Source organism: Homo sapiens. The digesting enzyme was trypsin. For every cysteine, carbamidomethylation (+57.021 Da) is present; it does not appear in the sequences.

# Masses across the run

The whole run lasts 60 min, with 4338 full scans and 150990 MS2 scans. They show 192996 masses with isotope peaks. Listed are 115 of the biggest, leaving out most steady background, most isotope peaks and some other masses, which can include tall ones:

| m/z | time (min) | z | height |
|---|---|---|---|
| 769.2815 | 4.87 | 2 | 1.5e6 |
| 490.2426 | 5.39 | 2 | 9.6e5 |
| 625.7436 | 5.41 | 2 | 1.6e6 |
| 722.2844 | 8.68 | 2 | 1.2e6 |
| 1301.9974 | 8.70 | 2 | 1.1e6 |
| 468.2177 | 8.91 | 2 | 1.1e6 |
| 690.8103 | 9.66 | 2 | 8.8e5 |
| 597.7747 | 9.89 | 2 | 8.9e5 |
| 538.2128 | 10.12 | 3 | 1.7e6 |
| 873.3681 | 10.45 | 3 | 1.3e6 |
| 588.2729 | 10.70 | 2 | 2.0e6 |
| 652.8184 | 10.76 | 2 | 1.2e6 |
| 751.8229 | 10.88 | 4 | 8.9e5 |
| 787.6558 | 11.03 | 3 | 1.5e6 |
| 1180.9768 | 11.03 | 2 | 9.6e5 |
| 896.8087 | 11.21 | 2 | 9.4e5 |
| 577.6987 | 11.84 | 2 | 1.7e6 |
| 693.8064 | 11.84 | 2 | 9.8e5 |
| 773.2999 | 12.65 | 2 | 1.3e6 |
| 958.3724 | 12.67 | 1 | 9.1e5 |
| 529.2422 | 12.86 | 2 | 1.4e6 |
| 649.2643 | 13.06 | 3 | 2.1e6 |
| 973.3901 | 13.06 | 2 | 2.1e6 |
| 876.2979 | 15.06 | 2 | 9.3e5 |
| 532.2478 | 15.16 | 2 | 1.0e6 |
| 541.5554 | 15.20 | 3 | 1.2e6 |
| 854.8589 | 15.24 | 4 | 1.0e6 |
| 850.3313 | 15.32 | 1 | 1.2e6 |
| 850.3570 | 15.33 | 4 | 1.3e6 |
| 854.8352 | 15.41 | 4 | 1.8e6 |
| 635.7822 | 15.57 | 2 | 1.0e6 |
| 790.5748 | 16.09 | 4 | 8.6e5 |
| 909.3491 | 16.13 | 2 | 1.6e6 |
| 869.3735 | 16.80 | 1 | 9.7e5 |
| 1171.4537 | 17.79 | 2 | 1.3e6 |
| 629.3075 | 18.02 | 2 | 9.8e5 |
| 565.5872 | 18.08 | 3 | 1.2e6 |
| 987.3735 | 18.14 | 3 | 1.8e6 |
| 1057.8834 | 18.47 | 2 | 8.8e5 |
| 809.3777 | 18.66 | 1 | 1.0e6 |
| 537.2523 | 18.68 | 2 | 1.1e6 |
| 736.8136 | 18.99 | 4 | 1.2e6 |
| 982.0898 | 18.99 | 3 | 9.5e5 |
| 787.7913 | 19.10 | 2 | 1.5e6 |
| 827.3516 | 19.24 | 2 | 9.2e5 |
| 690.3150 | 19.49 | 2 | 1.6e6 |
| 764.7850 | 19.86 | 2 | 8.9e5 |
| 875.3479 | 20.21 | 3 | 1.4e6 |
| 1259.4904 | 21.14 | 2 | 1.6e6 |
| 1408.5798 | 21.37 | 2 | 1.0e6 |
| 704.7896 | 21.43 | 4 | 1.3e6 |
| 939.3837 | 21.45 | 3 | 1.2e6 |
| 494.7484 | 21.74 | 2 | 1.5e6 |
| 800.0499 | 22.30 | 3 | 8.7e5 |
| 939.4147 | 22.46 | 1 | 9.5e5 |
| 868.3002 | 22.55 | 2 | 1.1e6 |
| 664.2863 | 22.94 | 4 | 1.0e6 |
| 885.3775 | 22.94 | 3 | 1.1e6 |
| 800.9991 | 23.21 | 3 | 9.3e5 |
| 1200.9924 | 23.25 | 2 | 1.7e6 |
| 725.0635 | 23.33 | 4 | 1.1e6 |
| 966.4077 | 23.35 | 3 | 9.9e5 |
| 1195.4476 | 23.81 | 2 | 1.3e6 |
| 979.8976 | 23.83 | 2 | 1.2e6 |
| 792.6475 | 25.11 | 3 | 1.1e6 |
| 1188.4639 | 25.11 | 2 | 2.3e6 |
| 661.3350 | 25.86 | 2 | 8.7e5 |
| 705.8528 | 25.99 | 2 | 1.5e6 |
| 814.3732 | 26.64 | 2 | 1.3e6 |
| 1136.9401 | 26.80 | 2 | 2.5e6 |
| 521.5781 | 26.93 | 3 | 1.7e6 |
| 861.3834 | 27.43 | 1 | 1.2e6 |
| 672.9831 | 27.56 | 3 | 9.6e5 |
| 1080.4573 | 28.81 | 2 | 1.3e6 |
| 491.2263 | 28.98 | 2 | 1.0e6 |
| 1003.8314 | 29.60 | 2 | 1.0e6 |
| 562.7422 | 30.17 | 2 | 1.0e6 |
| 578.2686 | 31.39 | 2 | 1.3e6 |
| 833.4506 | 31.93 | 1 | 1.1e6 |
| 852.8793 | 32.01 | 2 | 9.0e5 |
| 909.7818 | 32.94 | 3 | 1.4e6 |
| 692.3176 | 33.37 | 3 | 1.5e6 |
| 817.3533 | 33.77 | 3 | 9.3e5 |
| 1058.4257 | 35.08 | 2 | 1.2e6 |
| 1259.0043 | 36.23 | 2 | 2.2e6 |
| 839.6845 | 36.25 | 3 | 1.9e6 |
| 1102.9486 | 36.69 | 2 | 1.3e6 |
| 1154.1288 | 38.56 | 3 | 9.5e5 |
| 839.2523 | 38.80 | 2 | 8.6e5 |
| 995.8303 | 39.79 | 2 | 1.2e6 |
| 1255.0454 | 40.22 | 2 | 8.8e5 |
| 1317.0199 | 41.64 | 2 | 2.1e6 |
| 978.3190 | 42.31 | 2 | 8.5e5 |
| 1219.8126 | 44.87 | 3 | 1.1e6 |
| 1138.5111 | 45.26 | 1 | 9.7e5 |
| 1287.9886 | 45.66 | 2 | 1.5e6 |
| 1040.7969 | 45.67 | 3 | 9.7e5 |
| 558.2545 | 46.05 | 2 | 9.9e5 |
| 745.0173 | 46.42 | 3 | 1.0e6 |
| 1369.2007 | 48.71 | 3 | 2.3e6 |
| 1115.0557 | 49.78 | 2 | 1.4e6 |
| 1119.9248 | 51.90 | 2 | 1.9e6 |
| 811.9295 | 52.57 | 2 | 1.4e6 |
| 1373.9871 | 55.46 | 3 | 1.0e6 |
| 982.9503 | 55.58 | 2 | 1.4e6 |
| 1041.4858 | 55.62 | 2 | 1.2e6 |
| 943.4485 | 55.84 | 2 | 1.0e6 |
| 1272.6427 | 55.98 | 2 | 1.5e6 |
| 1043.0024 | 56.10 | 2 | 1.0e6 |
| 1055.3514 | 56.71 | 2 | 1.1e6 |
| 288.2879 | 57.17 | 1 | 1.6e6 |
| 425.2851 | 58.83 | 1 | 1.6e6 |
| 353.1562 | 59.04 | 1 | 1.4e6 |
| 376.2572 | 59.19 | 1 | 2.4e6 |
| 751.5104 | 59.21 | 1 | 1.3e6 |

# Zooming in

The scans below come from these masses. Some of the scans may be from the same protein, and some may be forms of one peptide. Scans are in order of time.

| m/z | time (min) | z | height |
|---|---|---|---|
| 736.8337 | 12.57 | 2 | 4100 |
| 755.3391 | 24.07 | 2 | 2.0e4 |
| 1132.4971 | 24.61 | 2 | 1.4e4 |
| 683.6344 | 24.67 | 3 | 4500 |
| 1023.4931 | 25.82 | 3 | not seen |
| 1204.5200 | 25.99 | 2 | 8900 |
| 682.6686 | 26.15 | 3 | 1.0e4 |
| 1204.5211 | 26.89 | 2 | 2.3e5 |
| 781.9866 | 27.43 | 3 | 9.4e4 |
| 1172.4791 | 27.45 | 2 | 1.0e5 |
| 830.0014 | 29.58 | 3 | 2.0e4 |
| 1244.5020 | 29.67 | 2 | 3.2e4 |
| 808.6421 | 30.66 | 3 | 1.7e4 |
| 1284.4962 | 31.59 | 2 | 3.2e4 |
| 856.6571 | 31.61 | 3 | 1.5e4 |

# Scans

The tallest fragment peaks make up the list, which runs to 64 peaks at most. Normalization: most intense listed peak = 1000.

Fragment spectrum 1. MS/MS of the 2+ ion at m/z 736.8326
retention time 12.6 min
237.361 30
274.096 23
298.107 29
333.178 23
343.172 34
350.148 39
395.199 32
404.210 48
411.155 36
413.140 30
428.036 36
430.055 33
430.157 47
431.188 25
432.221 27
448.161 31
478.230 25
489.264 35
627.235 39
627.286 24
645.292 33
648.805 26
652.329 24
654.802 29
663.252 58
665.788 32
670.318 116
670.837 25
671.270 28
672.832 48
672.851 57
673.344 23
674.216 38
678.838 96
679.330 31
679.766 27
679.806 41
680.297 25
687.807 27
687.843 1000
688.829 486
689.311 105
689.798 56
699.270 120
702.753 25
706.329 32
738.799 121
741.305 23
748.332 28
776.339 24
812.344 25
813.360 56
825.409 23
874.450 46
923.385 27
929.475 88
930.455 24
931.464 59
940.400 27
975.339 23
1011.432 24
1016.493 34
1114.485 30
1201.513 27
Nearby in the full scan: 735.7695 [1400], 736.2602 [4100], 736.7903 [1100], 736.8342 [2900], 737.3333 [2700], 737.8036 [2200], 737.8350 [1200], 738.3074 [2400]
Top hit: S(ph)SKTDLQGSASPSK, very low, 25%; SSKTDLQGS(ph)ASPSK, very low, 20%; SSKTDLQGSAS(ph)PSK, very low, 5%
The site of the modification is ambiguous.
Fragments explained for the leading candidate: y(5)+ = 489.264, precursor-H3PO4++ = 687.843, y(9)+ = 874.450

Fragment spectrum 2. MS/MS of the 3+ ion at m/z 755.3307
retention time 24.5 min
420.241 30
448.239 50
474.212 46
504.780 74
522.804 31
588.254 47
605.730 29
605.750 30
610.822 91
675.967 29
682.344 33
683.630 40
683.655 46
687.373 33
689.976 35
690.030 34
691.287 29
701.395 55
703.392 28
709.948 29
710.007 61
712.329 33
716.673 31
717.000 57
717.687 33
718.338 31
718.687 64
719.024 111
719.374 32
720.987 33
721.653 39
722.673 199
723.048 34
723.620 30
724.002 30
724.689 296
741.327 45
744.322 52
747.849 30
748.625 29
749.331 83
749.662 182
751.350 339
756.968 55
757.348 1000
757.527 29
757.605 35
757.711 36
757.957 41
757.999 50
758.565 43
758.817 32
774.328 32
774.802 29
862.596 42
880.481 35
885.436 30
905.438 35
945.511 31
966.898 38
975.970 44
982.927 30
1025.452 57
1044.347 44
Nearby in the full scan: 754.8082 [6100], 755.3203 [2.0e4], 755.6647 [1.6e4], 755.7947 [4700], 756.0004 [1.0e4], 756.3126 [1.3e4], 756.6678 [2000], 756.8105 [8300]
Top hit: TNSSDSERS(ph)PDLGHSTQIPR, very low, 35%; TNSS(ph)DSERSPDLGHSTQIPR, very low, 25%; TNS(ph)SDSERSPDLGHSTQIPR, very low, 15%; TNSSDS(ph)ERSPDLGHSTQIPR, very low, 10%
The site of the modification is ambiguous.
Fragments explained for the leading candidate: y(8)++ = 448.239, y(9)++ = 504.780, y(11)++ = 610.822, y(6)+ = 701.395, y(19)+++ = 721.653, precursor-H3PO4+++ = 722.673, precursor-H2O+++ = 749.331, precursor-NH3+++ = 749.662, y(18)-H3PO4++ = 975.970, b(9)+ = 1044.347

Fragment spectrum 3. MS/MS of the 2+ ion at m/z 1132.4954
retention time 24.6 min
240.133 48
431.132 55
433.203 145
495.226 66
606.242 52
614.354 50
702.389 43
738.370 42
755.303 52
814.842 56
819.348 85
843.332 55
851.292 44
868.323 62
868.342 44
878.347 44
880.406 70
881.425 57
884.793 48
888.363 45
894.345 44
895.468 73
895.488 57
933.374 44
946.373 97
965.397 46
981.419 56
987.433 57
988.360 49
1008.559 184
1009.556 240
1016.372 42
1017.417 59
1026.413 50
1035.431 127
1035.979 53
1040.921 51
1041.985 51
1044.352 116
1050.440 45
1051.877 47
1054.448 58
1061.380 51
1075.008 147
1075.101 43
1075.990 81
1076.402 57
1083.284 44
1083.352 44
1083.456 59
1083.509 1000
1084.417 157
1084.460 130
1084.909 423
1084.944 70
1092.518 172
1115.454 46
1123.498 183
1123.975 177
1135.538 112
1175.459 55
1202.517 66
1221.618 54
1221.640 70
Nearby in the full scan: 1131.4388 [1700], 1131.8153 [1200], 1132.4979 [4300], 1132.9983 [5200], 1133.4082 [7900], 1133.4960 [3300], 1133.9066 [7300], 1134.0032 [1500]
Top hit: TNSSDSERS(ph)PDLGHSTQIPR, low, 50%; T(ph)NSSDSERSPDLGHSTQIPR, very low, 15%; TNSSDS(ph)ERSPDLGHSTQIPR, very low, 15%
The site of the modification is ambiguous.
Fragments explained for the leading candidate: y(5)+ = 614.354, y(15)++ = 880.406, y(8)+ = 895.468, b(9)-H3PO4+ = 946.373, y(17)++ = 981.419, y(9)+ = 1008.559, b(9)+ = 1044.352, precursor-H3PO4++ = 1083.509, precursor-H2O++ = 1123.498, precursor-NH3++ = 1123.975

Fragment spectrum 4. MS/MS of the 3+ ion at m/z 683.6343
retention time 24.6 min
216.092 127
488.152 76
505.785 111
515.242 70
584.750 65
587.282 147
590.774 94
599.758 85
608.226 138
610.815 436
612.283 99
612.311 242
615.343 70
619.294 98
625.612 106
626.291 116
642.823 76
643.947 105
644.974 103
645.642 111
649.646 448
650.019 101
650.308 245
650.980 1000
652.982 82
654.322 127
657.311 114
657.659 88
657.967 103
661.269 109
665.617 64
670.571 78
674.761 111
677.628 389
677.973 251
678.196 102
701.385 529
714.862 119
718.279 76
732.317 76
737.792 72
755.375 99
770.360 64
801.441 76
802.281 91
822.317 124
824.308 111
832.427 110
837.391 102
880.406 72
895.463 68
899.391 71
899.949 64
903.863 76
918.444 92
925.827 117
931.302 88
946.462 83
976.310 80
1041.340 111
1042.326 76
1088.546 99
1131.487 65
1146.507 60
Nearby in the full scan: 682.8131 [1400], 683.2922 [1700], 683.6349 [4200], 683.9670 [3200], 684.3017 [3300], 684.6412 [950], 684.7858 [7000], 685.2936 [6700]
Top hit: SSDS(ph)ERSPDLGHSTQIPR, very low, 25%; SSDSERS(ph)PDLGHSTQIPR, very low, 25%; SS(ph)DSERSPDLGHSTQIPR, very low, 10%; S(ph)SDSERSPDLGHSTQIPR, very low, 10%
The site of the modification is ambiguous.
Fragments explained for the leading candidate: b(5)-H3PO4+ = 488.152, y(11)++ = 610.815, y(16)+++ = 625.612, precursor-H2O+++ = 677.628, y(6)+ = 701.385, b(15)-NH3++ = 824.308, y(15)++ = 880.406, y(8)+ = 895.463, b(9)+ = 1041.340

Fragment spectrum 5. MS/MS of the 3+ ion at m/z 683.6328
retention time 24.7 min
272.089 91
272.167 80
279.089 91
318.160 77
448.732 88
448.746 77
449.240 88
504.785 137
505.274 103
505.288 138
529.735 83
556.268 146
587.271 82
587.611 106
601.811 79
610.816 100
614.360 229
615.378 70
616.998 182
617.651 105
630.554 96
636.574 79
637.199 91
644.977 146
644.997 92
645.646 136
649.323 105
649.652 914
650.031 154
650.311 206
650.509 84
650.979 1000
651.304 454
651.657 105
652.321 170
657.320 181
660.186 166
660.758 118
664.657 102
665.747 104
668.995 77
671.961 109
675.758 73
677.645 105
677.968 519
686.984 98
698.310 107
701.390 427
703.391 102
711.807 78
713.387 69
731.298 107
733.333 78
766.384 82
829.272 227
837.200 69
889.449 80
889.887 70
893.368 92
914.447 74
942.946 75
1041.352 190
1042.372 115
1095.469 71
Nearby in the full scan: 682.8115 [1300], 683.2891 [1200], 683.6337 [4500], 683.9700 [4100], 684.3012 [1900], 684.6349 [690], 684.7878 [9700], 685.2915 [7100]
Top hit: SS(ph)DSERSPDLGHSTQIPR, very low, 20%; SSDSERS(ph)PDLGHSTQIPR, very low, 20%; SSDS(ph)ERSPDLGHSTQIPR, very low, 15%; S(ph)SDSERSPDLGHSTQIPR, very low, 10%
The site of the modification is ambiguous.
Fragments explained for the leading candidate: b(3)-H3PO4+ = 272.089, y(2)+ = 272.167, y(9)++ = 504.785, y(9)++ isotope = 505.288, y(11)-H2O++ = 601.811, y(11)++ = 610.816, y(5)+ = 614.360, precursor-H3PO4+++ = 650.979, b(12)-H2O++ = 665.747, precursor-H2O+++ = 677.645, precursor-NH3+++ = 677.968, y(6)+ = 701.390, b(7)-H3PO4+ = 731.298, b(7)+ = 829.272, b(9)+ = 1041.352

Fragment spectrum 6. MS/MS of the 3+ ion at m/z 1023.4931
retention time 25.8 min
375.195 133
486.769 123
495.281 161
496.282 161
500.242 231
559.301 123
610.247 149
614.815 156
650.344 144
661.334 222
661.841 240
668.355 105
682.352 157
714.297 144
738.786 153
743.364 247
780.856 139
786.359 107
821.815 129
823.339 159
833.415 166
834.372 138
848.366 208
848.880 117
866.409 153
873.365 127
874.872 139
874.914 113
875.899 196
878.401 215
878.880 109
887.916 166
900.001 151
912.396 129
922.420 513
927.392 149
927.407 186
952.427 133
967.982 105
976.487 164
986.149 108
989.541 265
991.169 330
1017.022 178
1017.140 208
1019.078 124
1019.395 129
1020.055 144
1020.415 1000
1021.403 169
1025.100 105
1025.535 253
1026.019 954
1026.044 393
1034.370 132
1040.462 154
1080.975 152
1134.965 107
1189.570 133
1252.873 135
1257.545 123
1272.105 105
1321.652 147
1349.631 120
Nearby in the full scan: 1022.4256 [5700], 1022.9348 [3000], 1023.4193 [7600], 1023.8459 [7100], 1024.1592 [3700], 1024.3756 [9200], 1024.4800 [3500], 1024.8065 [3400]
Top hit: GSGVAQS(ph)PQQPPPQQQQQQPPQQPTPPK, low, 60%
Peaks accounted for: y(9)-NH3++ = 486.769, y(9)++ = 495.281, b(6)+ = 500.242, y(10)++ = 559.301, y(11)-NH3++ = 614.815, y(6)-NH3+ = 650.344, b(10)-H3PO4+ = 922.420, y(17)-NH3++ = 967.982, y(17)++ = 976.487, y(9)+ = 989.541, b(10)+ = 1020.415

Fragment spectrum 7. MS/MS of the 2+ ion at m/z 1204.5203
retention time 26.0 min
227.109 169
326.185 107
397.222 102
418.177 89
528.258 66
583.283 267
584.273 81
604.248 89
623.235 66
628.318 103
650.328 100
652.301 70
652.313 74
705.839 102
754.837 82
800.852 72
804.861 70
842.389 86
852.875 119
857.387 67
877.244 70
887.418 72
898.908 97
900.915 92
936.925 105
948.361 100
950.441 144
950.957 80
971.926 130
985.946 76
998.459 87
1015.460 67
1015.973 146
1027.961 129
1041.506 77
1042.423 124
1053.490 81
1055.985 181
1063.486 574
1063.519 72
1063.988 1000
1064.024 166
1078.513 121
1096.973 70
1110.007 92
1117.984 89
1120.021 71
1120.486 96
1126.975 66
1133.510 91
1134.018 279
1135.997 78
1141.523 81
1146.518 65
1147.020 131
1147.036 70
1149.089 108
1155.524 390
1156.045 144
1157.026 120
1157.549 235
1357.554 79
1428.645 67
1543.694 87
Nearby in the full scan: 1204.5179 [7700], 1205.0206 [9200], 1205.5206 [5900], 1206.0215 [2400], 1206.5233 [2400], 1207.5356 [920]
Top hit: TT(ph)PPPGRPPAPSSEEEDGEAVAH, low, 55%; T(ph)TPPPGRPPAPSSEEEDGEAVAH, very low, 35%
The site of the modification is ambiguous.
Fragments explained for the leading candidate: y(2)+ = 227.109, y(3)+ = 326.185, y(4)+ = 397.222, y(6)+ = 583.283, y(21)++ = 1063.486, y(21)++ isotope = 1063.988, b(22)-H2O++ = 1117.984, b(22)++ = 1126.975, precursor-H3PO4++ = 1155.524

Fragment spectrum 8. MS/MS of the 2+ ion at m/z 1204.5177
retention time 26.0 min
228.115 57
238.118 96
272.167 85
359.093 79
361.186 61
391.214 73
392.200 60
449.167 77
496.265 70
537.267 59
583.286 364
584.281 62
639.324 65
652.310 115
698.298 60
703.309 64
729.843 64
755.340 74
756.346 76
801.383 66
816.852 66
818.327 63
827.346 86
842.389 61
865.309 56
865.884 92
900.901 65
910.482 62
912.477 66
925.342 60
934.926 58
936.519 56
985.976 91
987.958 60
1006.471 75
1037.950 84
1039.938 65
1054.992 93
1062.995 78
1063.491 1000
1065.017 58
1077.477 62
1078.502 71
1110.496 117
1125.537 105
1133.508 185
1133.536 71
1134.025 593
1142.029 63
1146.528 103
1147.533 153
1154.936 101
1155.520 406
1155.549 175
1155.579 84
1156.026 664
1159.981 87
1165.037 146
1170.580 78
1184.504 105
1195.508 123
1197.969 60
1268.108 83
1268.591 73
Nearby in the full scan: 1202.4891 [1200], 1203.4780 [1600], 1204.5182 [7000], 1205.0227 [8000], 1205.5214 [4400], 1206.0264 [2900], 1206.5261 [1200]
Top hit: T(ph)TPPPGRPPAPSSEEEDGEAVAH, very low, 30%; TT(ph)PPPGRPPAPSSEEEDGEAVAH, very low, 25%
The site of the modification is ambiguous.
Fragments explained for the leading candidate: internal PPAPSS = 537.267, y(6)+ = 583.286, y(7)+ = 698.298, y(8)+ = 827.346, y(20)-NH3++ = 1006.471, y(21)-NH3++ = 1054.992, y(21)++ = 1063.491, precursor-H3PO4++ = 1155.549, precursor-H2O++ = 1195.508

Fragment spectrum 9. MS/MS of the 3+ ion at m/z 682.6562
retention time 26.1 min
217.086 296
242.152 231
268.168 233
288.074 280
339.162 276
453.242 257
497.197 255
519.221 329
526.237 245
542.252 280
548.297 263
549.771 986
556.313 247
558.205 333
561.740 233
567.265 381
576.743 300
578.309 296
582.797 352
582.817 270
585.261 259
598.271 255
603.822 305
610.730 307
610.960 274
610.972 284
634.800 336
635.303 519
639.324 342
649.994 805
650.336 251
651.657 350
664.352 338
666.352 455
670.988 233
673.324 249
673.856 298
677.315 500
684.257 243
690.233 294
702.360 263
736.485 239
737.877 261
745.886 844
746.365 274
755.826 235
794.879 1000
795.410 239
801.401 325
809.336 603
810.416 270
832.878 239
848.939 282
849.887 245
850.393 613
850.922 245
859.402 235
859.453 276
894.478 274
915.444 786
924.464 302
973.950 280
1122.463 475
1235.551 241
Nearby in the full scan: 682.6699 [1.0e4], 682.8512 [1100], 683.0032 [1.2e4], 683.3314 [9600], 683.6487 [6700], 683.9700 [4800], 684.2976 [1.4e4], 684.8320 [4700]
Top hit: TDLQGSAS(ph)PSKVEGVHTPR, moderate, 80%; TDLQGSASPS(ph)KVEGVHTPR, very low, 5%
The site of the modification is ambiguous.
Fragments explained for the leading candidate: b(2)+ = 217.086, b(11)++ = 576.743, b(6)-NH3+ = 585.261, y(11)++ = 603.822, precursor-H3PO4+++ = 649.994, b(7)+ = 673.324, y(13)-H3PO4++ = 673.856, y(15)-H3PO4++ = 745.886, y(15)++ = 794.879, y(7)+ = 795.410, y(16)-H2O++ = 849.887, y(16)-NH3++ = 850.393, y(8)+ = 894.478, y(17)++ = 915.444

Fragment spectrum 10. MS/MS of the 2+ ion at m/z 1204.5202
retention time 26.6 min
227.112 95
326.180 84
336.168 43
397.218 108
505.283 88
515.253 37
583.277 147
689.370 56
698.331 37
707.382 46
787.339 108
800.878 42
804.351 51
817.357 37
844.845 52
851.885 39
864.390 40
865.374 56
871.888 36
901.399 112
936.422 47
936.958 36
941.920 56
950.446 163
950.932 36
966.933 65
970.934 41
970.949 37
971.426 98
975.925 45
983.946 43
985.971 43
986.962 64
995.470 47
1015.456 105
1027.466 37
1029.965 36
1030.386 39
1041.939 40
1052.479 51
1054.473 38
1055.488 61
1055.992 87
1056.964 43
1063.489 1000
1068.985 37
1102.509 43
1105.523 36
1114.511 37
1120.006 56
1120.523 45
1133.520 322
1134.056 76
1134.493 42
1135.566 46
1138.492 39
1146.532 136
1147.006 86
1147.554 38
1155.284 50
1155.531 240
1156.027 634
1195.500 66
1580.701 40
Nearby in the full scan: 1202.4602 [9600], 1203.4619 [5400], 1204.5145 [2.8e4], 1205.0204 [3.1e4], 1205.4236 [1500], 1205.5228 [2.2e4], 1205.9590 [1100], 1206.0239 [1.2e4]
Top hit: TT(ph)PPPGRPPAPSSEEEDGEAVAH, moderate, 65%; T(ph)TPPPGRPPAPSSEEEDGEAVAH, very low, 25%
The site of the modification is ambiguous.
Fragments explained for the leading candidate: y(2)+ = 227.112, y(3)+ = 326.180, y(4)+ = 397.218, internal PPPGR = 505.283, y(6)+ = 583.277, b(7)-H3PO4+ = 689.370, b(7)+ = 787.339, b(17)-H3PO4++ = 864.390, b(20)++ = 1041.939, b(10)+ = 1052.479, y(21)-H2O++ = 1054.473, y(21)++ = 1063.489, precursor-H3PO4++ = 1155.531, precursor-H3PO4++ isotope = 1156.027, precursor-H2O++ = 1195.500

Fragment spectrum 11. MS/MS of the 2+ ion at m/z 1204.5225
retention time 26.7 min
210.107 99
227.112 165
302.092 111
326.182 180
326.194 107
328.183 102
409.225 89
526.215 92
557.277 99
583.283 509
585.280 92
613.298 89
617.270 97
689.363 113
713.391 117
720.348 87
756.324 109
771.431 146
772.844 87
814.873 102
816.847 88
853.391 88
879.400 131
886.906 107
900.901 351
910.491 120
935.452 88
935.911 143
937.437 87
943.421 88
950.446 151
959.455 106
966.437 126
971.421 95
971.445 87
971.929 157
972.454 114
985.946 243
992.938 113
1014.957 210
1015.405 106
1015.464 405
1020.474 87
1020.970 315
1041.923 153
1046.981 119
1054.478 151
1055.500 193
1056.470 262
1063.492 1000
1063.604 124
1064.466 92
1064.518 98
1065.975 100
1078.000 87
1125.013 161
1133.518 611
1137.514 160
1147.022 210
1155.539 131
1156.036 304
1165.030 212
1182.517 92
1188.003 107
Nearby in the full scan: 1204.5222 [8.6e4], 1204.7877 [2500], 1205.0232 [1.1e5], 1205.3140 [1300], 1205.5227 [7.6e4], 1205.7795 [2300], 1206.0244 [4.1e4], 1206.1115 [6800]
Top hit: TT(ph)PPPGRPPAPSSEEEDGEAVAH, low, 50%; T(ph)TPPPGRPPAPSSEEEDGEAVAH, very low, 35%
The site of the modification is ambiguous.
Fragments explained for the leading candidate: y(2)+ = 227.112, y(3)+ = 326.182, y(6)+ = 583.283, b(7)-H3PO4+ = 689.363, y(19)++ = 966.437, b(20)-H3PO4++ = 992.938, y(20)++ = 1014.957, y(20)++ isotope = 1015.464, b(20)++ = 1041.923, y(21)-H2O++ = 1054.478, y(21)++ = 1063.492, b(22)-H3PO4++ = 1078.000, precursor-H3PO4++ = 1155.539, precursor-H3PO4++ isotope = 1156.036

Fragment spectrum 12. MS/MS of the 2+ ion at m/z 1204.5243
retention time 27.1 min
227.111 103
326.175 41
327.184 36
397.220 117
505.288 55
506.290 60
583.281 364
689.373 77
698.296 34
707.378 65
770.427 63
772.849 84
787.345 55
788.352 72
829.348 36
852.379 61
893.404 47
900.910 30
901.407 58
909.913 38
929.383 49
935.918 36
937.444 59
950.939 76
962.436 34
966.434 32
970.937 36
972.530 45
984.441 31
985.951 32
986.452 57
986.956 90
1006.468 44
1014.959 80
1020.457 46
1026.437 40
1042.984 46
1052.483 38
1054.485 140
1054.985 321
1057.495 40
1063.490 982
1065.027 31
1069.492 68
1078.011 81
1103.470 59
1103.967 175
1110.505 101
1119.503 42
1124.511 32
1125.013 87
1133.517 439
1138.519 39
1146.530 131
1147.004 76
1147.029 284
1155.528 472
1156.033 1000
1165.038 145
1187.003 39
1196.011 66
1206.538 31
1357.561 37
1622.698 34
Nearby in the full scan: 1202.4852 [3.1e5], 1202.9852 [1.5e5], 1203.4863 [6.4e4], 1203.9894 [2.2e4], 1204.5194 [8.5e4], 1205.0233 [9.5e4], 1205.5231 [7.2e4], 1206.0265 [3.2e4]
Top hit: TT(ph)PPPGRPPAPSSEEEDGEAVAH, low, 45%; T(ph)TPPPGRPPAPSSEEEDGEAVAH, very low, 35%
The site of the modification is ambiguous.
Fragments explained for the leading candidate: y(2)+ = 227.111, y(3)+ = 326.175, y(4)+ = 397.220, internal PPPGR = 505.288, y(6)+ = 583.281, b(7)-H3PO4+ = 689.373, y(7)+ = 698.296, b(7)+ = 787.345, y(19)++ = 966.434, y(20)++ = 1014.959, b(10)+ = 1052.483, y(21)-H2O++ = 1054.485, y(21)-NH3++ = 1054.985, y(21)++ = 1063.490, precursor-H3PO4++ = 1155.528, precursor-H3PO4++ isotope = 1156.033, precursor-NH3++ = 1196.011

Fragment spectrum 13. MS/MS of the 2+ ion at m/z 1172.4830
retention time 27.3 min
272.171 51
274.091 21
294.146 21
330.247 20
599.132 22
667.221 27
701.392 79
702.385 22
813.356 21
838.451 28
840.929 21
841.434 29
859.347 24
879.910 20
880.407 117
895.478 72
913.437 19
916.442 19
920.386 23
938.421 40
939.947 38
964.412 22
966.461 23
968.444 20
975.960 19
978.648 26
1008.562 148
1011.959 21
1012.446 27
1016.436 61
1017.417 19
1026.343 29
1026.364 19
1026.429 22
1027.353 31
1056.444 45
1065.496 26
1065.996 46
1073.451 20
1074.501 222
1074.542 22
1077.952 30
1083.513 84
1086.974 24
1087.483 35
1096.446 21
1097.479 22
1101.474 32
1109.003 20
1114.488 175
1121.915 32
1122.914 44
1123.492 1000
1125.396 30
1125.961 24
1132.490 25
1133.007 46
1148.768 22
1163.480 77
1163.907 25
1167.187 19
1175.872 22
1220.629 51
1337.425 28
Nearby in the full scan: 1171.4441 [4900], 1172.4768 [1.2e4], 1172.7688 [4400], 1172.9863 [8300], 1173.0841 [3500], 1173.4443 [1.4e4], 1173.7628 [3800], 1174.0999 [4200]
Top hit: T(ph)NSSDSERS(ph)PDLGHSTQIPR, low, 60%; TNSS(ph)DSERS(ph)PDLGHSTQIPR, very low, 15%; TNS(ph)SDSERS(ph)PDLGHSTQIPR, very low, 10%
The site of the modification is ambiguous.
Fragments explained for the leading candidate: y(2)+ = 272.171, y(6)+ = 701.392, y(7)+ = 838.451, b(8)-H3PO4+ = 859.347, y(15)++ = 880.407, y(8)+ = 895.478, y(18)-H3PO4++ = 975.960, y(9)+ = 1008.562, y(18)-NH3++ = 1016.436, b(9)-H3PO4+ = 1026.343, b(9)-H3PO4+ isotope = 1027.353, y(19)-NH3++ = 1073.451, precursor-H3PO4++ = 1123.492, precursor-H2O++ = 1163.480, y(11)+ = 1220.629

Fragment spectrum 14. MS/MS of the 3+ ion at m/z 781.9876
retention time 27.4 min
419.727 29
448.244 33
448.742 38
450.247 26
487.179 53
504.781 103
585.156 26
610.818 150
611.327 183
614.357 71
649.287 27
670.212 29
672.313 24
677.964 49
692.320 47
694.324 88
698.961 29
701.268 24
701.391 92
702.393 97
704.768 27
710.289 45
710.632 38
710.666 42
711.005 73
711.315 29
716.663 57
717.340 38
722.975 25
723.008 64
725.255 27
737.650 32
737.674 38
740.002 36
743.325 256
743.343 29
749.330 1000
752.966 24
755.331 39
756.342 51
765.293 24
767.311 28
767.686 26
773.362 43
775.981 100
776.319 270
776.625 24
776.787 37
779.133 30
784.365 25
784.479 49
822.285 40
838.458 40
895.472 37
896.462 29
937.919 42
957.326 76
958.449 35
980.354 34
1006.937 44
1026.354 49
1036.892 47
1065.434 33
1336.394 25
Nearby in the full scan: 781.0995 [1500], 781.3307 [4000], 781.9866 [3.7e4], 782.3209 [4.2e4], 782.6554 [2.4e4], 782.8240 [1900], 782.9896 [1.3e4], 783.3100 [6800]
Top hit: TNSS(ph)DSERS(ph)PDLGHSTQIPR, low, 45%; T(ph)NSSDSERS(ph)PDLGHSTQIPR, very low, 30%; TNS(ph)SDSERS(ph)PDLGHSTQIPR, very low, 20%
The site of the modification is ambiguous.
Fragments explained for the leading candidate: y(7)++ = 419.727, y(8)++ = 448.244, b(5)-H3PO4+ = 487.179, y(9)++ = 504.781, b(5)+ = 585.156, y(11)++ = 610.818, y(5)+ = 614.357, y(12)++ = 694.324, y(6)+ = 701.391, b(13)-H3PO4++ = 704.768, y(18)+++ = 710.289, b(12)++ = 725.255, precursor-H3PO4+++ = 749.330, precursor-H2O+++ = 775.981, precursor-NH3+++ = 776.319, b(14)++ = 822.285, y(7)+ = 838.458, y(8)+ = 895.472, y(16)++ = 937.919, b(8)+ = 957.326, b(17)++ = 980.354, b(9)-H3PO4+ = 1026.354, b(18)++ = 1036.892, b(11)+ = 1336.394

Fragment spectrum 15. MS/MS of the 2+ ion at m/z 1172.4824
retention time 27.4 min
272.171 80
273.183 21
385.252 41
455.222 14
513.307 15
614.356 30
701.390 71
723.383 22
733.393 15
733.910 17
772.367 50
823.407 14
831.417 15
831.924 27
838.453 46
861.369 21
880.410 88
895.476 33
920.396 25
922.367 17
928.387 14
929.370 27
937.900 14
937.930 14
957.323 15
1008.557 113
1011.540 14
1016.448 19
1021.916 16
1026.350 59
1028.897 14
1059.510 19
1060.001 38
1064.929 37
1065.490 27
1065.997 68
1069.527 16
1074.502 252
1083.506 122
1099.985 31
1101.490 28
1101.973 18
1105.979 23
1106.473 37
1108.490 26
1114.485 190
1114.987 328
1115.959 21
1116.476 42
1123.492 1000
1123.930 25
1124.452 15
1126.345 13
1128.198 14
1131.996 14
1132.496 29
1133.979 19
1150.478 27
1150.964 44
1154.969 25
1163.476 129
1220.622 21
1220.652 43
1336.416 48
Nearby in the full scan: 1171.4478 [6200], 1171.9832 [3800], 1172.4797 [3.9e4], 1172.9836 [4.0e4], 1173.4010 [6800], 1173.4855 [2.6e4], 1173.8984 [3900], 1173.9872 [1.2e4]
Top hit: TNSS(ph)DSERS(ph)PDLGHSTQIPR, low, 45%; TNS(ph)SDSERS(ph)PDLGHSTQIPR, low, 40%; T(ph)NSSDSERS(ph)PDLGHSTQIPR, very low, 10%
The site of the modification is ambiguous.
Fragments explained for the leading candidate: y(2)+ = 272.171, y(3)+ = 385.252, y(4)+ = 513.307, y(5)+ = 614.356, y(6)+ = 701.390, y(13)-H3PO4++ = 723.383, y(13)++ = 772.367, y(15)-H3PO4++ = 831.417, y(15)-H3PO4++ isotope = 831.924, y(7)+ = 838.453, y(15)++ = 880.410, y(8)+ = 895.476, y(16)++ = 937.930, b(8)+ = 957.323, y(9)+ = 1008.557, b(9)-H3PO4+ = 1026.350, y(18)++ = 1064.929, precursor-H3PO4++ = 1123.492, precursor-H2O++ = 1163.476, y(11)+ = 1220.652, b(11)+ = 1336.416

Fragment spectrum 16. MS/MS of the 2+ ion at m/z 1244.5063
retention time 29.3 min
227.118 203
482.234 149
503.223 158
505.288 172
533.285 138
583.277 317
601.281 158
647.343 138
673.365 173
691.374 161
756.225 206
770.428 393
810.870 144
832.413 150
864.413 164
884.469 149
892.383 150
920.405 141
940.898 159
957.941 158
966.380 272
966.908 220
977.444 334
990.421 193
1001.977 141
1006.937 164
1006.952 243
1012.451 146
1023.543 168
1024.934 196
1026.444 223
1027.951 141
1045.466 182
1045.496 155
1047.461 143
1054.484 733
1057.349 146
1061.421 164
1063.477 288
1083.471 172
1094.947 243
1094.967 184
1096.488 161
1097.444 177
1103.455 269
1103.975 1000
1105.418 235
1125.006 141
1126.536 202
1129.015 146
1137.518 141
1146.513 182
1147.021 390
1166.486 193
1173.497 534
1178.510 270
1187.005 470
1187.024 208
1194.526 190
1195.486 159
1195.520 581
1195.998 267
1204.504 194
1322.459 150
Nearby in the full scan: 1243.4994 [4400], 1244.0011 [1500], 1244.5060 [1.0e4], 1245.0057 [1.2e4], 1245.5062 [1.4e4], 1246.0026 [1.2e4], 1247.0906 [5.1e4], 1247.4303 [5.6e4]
Top hit: T(ph)T(ph)PPPGRPPAPSSEEEDGEAVAH, very low, 25%; T(ph)TPPPGRPPAPSS(ph)EEEDGEAVAH, very low, 10%; T(ph)TPPPGRPPAPS(ph)SEEEDGEAVAH, very low, 10%; DPY(ph)CAWDGSACSRYFPTAKR, very low, 5%
Fragments explained for the leading candidate: y(2)+ = 227.118, y(6)+ = 583.277, y(19)-NH3++ = 957.941, y(21)-H2O++ = 1054.484, b(9)+ = 1061.421, y(21)++ = 1063.477, precursor-H3PO4++ = 1195.520

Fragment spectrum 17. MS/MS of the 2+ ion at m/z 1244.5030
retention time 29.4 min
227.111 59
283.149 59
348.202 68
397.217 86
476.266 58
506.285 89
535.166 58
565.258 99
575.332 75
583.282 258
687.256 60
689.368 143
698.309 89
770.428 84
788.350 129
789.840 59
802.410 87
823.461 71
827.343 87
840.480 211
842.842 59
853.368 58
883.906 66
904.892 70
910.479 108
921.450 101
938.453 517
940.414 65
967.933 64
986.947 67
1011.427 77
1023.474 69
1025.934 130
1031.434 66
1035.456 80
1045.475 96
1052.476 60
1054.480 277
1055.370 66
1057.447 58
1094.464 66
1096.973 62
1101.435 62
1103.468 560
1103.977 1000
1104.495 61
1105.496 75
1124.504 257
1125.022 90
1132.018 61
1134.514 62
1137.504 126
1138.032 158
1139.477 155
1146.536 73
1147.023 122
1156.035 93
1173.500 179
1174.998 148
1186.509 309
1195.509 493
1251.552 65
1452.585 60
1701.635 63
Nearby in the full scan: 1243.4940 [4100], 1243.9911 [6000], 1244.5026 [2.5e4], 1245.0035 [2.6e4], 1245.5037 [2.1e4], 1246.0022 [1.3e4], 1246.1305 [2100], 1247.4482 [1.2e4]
Top hit: TT(ph)PPPGRPPAPS(ph)SEEEDGEAVAH, very low, 30%; TT(ph)PPPGRPPAPSS(ph)EEEDGEAVAH, very low, 30%; T(ph)TPPPGRPPAPSS(ph)EEEDGEAVAH, very low, 15%; T(ph)TPPPGRPPAPS(ph)SEEEDGEAVAH, very low, 15%
The site of the modification is ambiguous.
Fragments explained for the leading candidate: y(2)+ = 227.111, y(4)+ = 397.217, y(6)-H2O+ = 565.258, y(6)+ = 583.282, b(7)-H3PO4+ = 689.368, y(7)+ = 698.309, y(8)+ = 827.343, b(10)-NH3+ = 1035.456, b(10)+ = 1052.476, y(21)-H3PO4++ = 1054.480, y(21)-H2O++ = 1094.464, y(21)++ = 1103.468, y(21)++ isotope = 1103.977, precursor-H3PO4++ = 1195.509, y(16)+ = 1701.635

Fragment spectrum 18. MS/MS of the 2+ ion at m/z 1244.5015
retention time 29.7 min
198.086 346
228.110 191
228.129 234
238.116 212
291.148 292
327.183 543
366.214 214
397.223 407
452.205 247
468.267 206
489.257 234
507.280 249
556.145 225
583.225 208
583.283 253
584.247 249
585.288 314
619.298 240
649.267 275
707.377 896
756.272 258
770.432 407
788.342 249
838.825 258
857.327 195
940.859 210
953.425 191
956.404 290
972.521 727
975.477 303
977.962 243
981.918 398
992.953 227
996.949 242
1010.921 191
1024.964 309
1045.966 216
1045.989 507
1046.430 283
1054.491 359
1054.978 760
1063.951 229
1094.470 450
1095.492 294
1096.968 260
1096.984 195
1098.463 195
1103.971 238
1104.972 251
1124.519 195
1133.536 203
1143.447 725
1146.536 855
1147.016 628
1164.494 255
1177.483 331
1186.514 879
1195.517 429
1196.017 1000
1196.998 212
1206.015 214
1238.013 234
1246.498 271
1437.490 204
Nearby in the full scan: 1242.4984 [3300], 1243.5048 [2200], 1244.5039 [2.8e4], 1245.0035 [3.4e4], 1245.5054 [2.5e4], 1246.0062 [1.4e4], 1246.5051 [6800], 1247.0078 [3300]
Top hit: TTPPPGRPPAPS(ph)S(ph)EEEDGEAVAH, high, 90%
Peaks accounted for: y(4)+ = 397.223, y(6)+ = 583.283, b(7)+ = 707.377, y(9)+ = 956.404, b(10)+ = 972.521, y(21)-H3PO4++ = 1094.470, y(21)++ = 1143.447, precursor-H3PO4++ = 1195.517, precursor-H3PO4++ isotope = 1196.017

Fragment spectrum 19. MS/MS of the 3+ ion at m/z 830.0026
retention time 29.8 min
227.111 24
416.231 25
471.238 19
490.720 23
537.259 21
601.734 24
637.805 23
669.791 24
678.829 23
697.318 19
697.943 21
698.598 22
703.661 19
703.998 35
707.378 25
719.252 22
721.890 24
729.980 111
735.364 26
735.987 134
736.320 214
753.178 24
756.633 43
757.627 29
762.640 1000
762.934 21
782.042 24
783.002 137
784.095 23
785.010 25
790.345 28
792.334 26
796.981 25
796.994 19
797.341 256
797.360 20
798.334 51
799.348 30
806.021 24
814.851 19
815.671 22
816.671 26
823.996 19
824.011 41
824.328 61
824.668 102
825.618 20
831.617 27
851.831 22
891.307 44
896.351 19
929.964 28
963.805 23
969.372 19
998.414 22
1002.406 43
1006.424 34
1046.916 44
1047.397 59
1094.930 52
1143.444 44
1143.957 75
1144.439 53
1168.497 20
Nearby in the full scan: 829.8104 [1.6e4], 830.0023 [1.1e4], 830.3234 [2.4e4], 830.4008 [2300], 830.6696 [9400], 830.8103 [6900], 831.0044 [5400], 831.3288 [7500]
Top hit: TTPPPGRPPAPS(ph)S(ph)EEEDGEAVAH, low, 60%
Peaks accounted for: y(2)+ = 227.111, b(7)+ = 707.378, y(21)+++ = 762.640, precursor-H3PO4+++ = 797.341, precursor-H2O+++ = 823.996, precursor-NH3+++ = 824.328, precursor-NH3+++ isotope = 824.668, y(16)++ = 891.307, y(17)++ = 969.372, y(20)++ = 1094.930, y(21)++ = 1143.444

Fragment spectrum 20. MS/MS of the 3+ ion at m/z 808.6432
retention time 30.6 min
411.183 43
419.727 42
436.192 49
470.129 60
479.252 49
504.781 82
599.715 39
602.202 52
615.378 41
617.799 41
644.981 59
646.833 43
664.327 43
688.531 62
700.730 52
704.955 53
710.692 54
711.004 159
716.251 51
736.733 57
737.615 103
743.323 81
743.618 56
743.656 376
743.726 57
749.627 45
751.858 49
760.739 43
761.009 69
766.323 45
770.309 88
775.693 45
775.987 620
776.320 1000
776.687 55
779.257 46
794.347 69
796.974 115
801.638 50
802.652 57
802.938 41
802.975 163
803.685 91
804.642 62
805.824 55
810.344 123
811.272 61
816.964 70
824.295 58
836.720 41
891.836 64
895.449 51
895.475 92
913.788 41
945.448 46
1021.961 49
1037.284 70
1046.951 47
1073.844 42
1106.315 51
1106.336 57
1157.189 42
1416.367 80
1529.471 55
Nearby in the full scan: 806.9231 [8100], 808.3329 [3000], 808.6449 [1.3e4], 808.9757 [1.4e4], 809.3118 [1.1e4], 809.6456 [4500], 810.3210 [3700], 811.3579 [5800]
Top hit: TNSS(ph)DS(ph)ERS(ph)PDLGHSTQIPR, very low, 10%; TNS(ph)SDS(ph)ERS(ph)PDLGHSTQIPR, very low, 5%; T(ph)NSSDS(ph)ERS(ph)PDLGHSTQIPR, very low, 5%; TNS(ph)S(ph)DSERS(ph)PDLGHSTQIPR, very low, 5%
The site of the modification is ambiguous.
Fragments explained for the leading candidate: y(7)++ = 419.727, b(4)+ = 470.129, y(9)++ = 504.781, b(12)-H3PO4++ = 716.251, precursor-H3PO4+++ = 775.987, precursor-H3PO4+++ isotope = 776.320, precursor-H2O+++ = 802.652, precursor-NH3+++ = 802.975, y(8)+ = 895.475, b(8)+ = 1037.284, b(9)-H3PO4+ = 1106.315, b(11)+ = 1416.367, b(12)+ = 1529.471

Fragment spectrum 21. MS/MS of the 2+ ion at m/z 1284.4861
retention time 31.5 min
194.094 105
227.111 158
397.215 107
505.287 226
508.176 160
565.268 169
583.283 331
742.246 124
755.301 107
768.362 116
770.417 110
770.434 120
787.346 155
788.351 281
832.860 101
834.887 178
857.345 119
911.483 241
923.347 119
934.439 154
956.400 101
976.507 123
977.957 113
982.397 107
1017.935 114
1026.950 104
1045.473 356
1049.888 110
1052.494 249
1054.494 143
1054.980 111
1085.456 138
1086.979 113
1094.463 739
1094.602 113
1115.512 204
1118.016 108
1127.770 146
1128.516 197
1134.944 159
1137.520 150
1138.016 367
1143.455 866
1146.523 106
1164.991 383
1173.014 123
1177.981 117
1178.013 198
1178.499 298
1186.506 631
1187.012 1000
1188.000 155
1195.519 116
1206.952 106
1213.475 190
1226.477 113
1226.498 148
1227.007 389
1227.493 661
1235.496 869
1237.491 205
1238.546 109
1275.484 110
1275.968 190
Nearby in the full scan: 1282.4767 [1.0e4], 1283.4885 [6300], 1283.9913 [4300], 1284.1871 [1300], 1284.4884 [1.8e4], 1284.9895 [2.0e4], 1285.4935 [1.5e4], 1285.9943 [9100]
Relative to scan 18, this peptide measures about 79.97 Da heavier. The peaks in common include that scan's y(4)+, y(6)+, y(9)+ and y(21)++. Moved by the same mass: scan 18's b(7)+ to 787.346, b(10)+ to 1052.494.
Top hit: TT(ph)PPPGRPPAPS(ph)S(ph)EEEDGEAVAH, moderate, 65%; T(ph)TPPPGRPPAPS(ph)S(ph)EEEDGEAVAH, very low, 20%
The site of the modification is ambiguous.
Fragments explained for the leading candidate: y(2)+ = 227.111, y(4)+ = 397.215, internal PPPGR = 505.287, y(6)-H2O+ = 565.268, y(6)+ = 583.283, b(7)+ = 787.346, y(9)+ = 956.400, b(10)+ = 1052.494, y(10)+ = 1085.456, y(21)-H3PO4++ = 1094.463, y(21)-NH3++ = 1134.944, y(21)++ = 1143.455, b(22)++ = 1206.952, precursor-H3PO4++ = 1235.496, precursor-H2O++ = 1275.484, precursor-NH3++ = 1275.968

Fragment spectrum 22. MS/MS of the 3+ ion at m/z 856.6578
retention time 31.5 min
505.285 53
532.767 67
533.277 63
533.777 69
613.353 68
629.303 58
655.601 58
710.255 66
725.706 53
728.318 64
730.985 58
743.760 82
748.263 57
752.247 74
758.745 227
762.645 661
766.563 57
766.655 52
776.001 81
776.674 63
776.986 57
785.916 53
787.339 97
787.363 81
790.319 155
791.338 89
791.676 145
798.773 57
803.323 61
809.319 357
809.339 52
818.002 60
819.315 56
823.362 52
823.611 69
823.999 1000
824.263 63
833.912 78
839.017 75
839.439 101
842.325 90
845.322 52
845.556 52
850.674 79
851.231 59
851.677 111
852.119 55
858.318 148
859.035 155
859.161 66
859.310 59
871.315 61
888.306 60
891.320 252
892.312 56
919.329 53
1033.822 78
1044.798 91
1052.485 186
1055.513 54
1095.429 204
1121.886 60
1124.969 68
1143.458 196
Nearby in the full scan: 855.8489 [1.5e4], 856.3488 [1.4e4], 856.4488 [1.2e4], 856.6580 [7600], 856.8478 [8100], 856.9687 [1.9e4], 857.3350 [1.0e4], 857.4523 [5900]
Top hit: TT(ph)PPPGRPPAPS(ph)S(ph)EEEDGEAVAH, low, 50%; T(ph)TPPPGRPPAPS(ph)S(ph)EEEDGEAVAH, very low, 5%
The site of the modification is ambiguous.
Fragments explained for the leading candidate: internal PPPGR = 505.285, b(6)-H3PO4+ = 533.277, y(13)++ = 758.745, y(21)+++ = 762.645, b(7)+ = 787.339, y(8)-H2O+ = 809.339, precursor-H3PO4+++ = 823.999, y(16)-H3PO4++ = 842.325, precursor-H2O+++ = 850.674, b(15)++ = 871.315, y(16)++ = 891.320, b(10)+ = 1052.485, b(20)++ = 1121.886, y(21)++ = 1143.458

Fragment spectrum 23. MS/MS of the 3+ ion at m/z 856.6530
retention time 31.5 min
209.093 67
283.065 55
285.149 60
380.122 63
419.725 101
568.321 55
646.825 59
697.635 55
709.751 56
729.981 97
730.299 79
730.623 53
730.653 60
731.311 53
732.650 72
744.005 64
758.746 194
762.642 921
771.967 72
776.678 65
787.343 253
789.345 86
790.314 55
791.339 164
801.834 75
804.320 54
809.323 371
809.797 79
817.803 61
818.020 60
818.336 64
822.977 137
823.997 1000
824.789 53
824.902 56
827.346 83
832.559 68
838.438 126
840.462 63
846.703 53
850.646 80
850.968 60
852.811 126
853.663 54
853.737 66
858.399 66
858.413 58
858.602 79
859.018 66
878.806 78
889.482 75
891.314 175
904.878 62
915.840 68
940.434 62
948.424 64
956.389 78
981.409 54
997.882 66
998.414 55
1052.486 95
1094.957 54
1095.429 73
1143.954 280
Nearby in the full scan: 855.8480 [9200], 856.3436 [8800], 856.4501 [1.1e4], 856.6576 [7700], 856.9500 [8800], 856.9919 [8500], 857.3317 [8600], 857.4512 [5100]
Top hit: TT(ph)PPPGRPPAPS(ph)S(ph)EEEDGEAVAH, low, 45%; T(ph)TPPPGRPPAPS(ph)S(ph)EEEDGEAVAH, very low, 10%
The site of the modification is ambiguous.
Fragments explained for the leading candidate: b(2)+ = 283.065, b(3)+ = 380.122, y(13)-H3PO4++ = 709.751, y(13)++ = 758.746, y(21)+++ = 762.642, b(7)+ = 787.343, y(8)-H2O+ = 809.323, y(22)+++ = 822.977, precursor-H3PO4+++ = 823.997, y(8)+ = 827.346, precursor-H2O+++ = 850.646, precursor-NH3+++ = 850.968, y(16)++ = 891.314, y(9)+ = 956.389, y(18)++ = 997.882, b(10)+ = 1052.486

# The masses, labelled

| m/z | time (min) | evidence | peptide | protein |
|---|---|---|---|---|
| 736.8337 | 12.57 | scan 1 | S(ph)SKTDLQGSASPSK (only a guess) | PACS1, if the peptide is right |
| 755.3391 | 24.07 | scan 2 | TNSSDSERS(ph)PDLGHSTQIPR (site uncertain) | PACS1 |
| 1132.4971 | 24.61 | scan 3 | TNSSDSERS(ph)PDLGHSTQIPR (site uncertain) | PACS1 |
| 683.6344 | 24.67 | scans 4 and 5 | SSDS(ph)ERSPDLGHSTQIPR (only a guess) | PACS1, if the peptide is right |
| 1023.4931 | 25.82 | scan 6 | GSGVAQS(ph)PQQPPPQQQQQQPPQQPTPPK (uncertain) | PACS1, if the peptide is right |
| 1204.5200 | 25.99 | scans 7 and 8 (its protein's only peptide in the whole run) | TT(ph)PPPGRPPAPSSEEEDGEAVAH (site uncertain) | LRATD2 (rests on one peptide) |
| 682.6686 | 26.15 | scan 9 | TDLQGSAS(ph)PSKVEGVHTPR (site uncertain) | PACS1 |
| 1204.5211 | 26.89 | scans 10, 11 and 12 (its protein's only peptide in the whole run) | TT(ph)PPPGRPPAPSSEEEDGEAVAH (site uncertain) | LRATD2 (rests on one peptide) |
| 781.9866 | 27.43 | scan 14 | TNSS(ph)DSERS(ph)PDLGHSTQIPR (site uncertain) | PACS1 |
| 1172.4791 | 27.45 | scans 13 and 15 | T(ph)NSSDSERS(ph)PDLGHSTQIPR (site uncertain) | PACS1 |
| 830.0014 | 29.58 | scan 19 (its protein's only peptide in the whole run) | TTPPPGRPPAPS(ph)S(ph)EEEDGEAVAH (uncertain) | LRATD2, if the peptide is right (rests on one peptide) |
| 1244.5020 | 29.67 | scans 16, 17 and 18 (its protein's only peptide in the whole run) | TTPPPGRPPAPS(ph)S(ph)EEEDGEAVAH | LRATD2 (rests on one peptide) |
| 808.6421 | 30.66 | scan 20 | TNSS(ph)DS(ph)ERS(ph)PDLGHSTQIPR (only a guess) | PACS1, if the peptide is right |
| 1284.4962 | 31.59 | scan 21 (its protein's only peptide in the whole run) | TT(ph)PPPGRPPAPS(ph)S(ph)EEEDGEAVAH (site uncertain) | LRATD2 (rests on one peptide) |
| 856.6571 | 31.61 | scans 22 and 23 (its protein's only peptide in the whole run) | TT(ph)PPPGRPPAPS(ph)S(ph)EEEDGEAVAH (only a guess) | LRATD2, if the peptide is right (rests on one peptide) |

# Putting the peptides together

- Scans 2, 3, 9, 13, 14 and 15: 2 peptides of Phosphofurin acidic cluster sorting protein 1 (PACS1, Q6VY07). These scans cover residues 488-506 and 526-545 of its 963 residues. Scans 1, 4, 5, 6 and 20 may belong here too.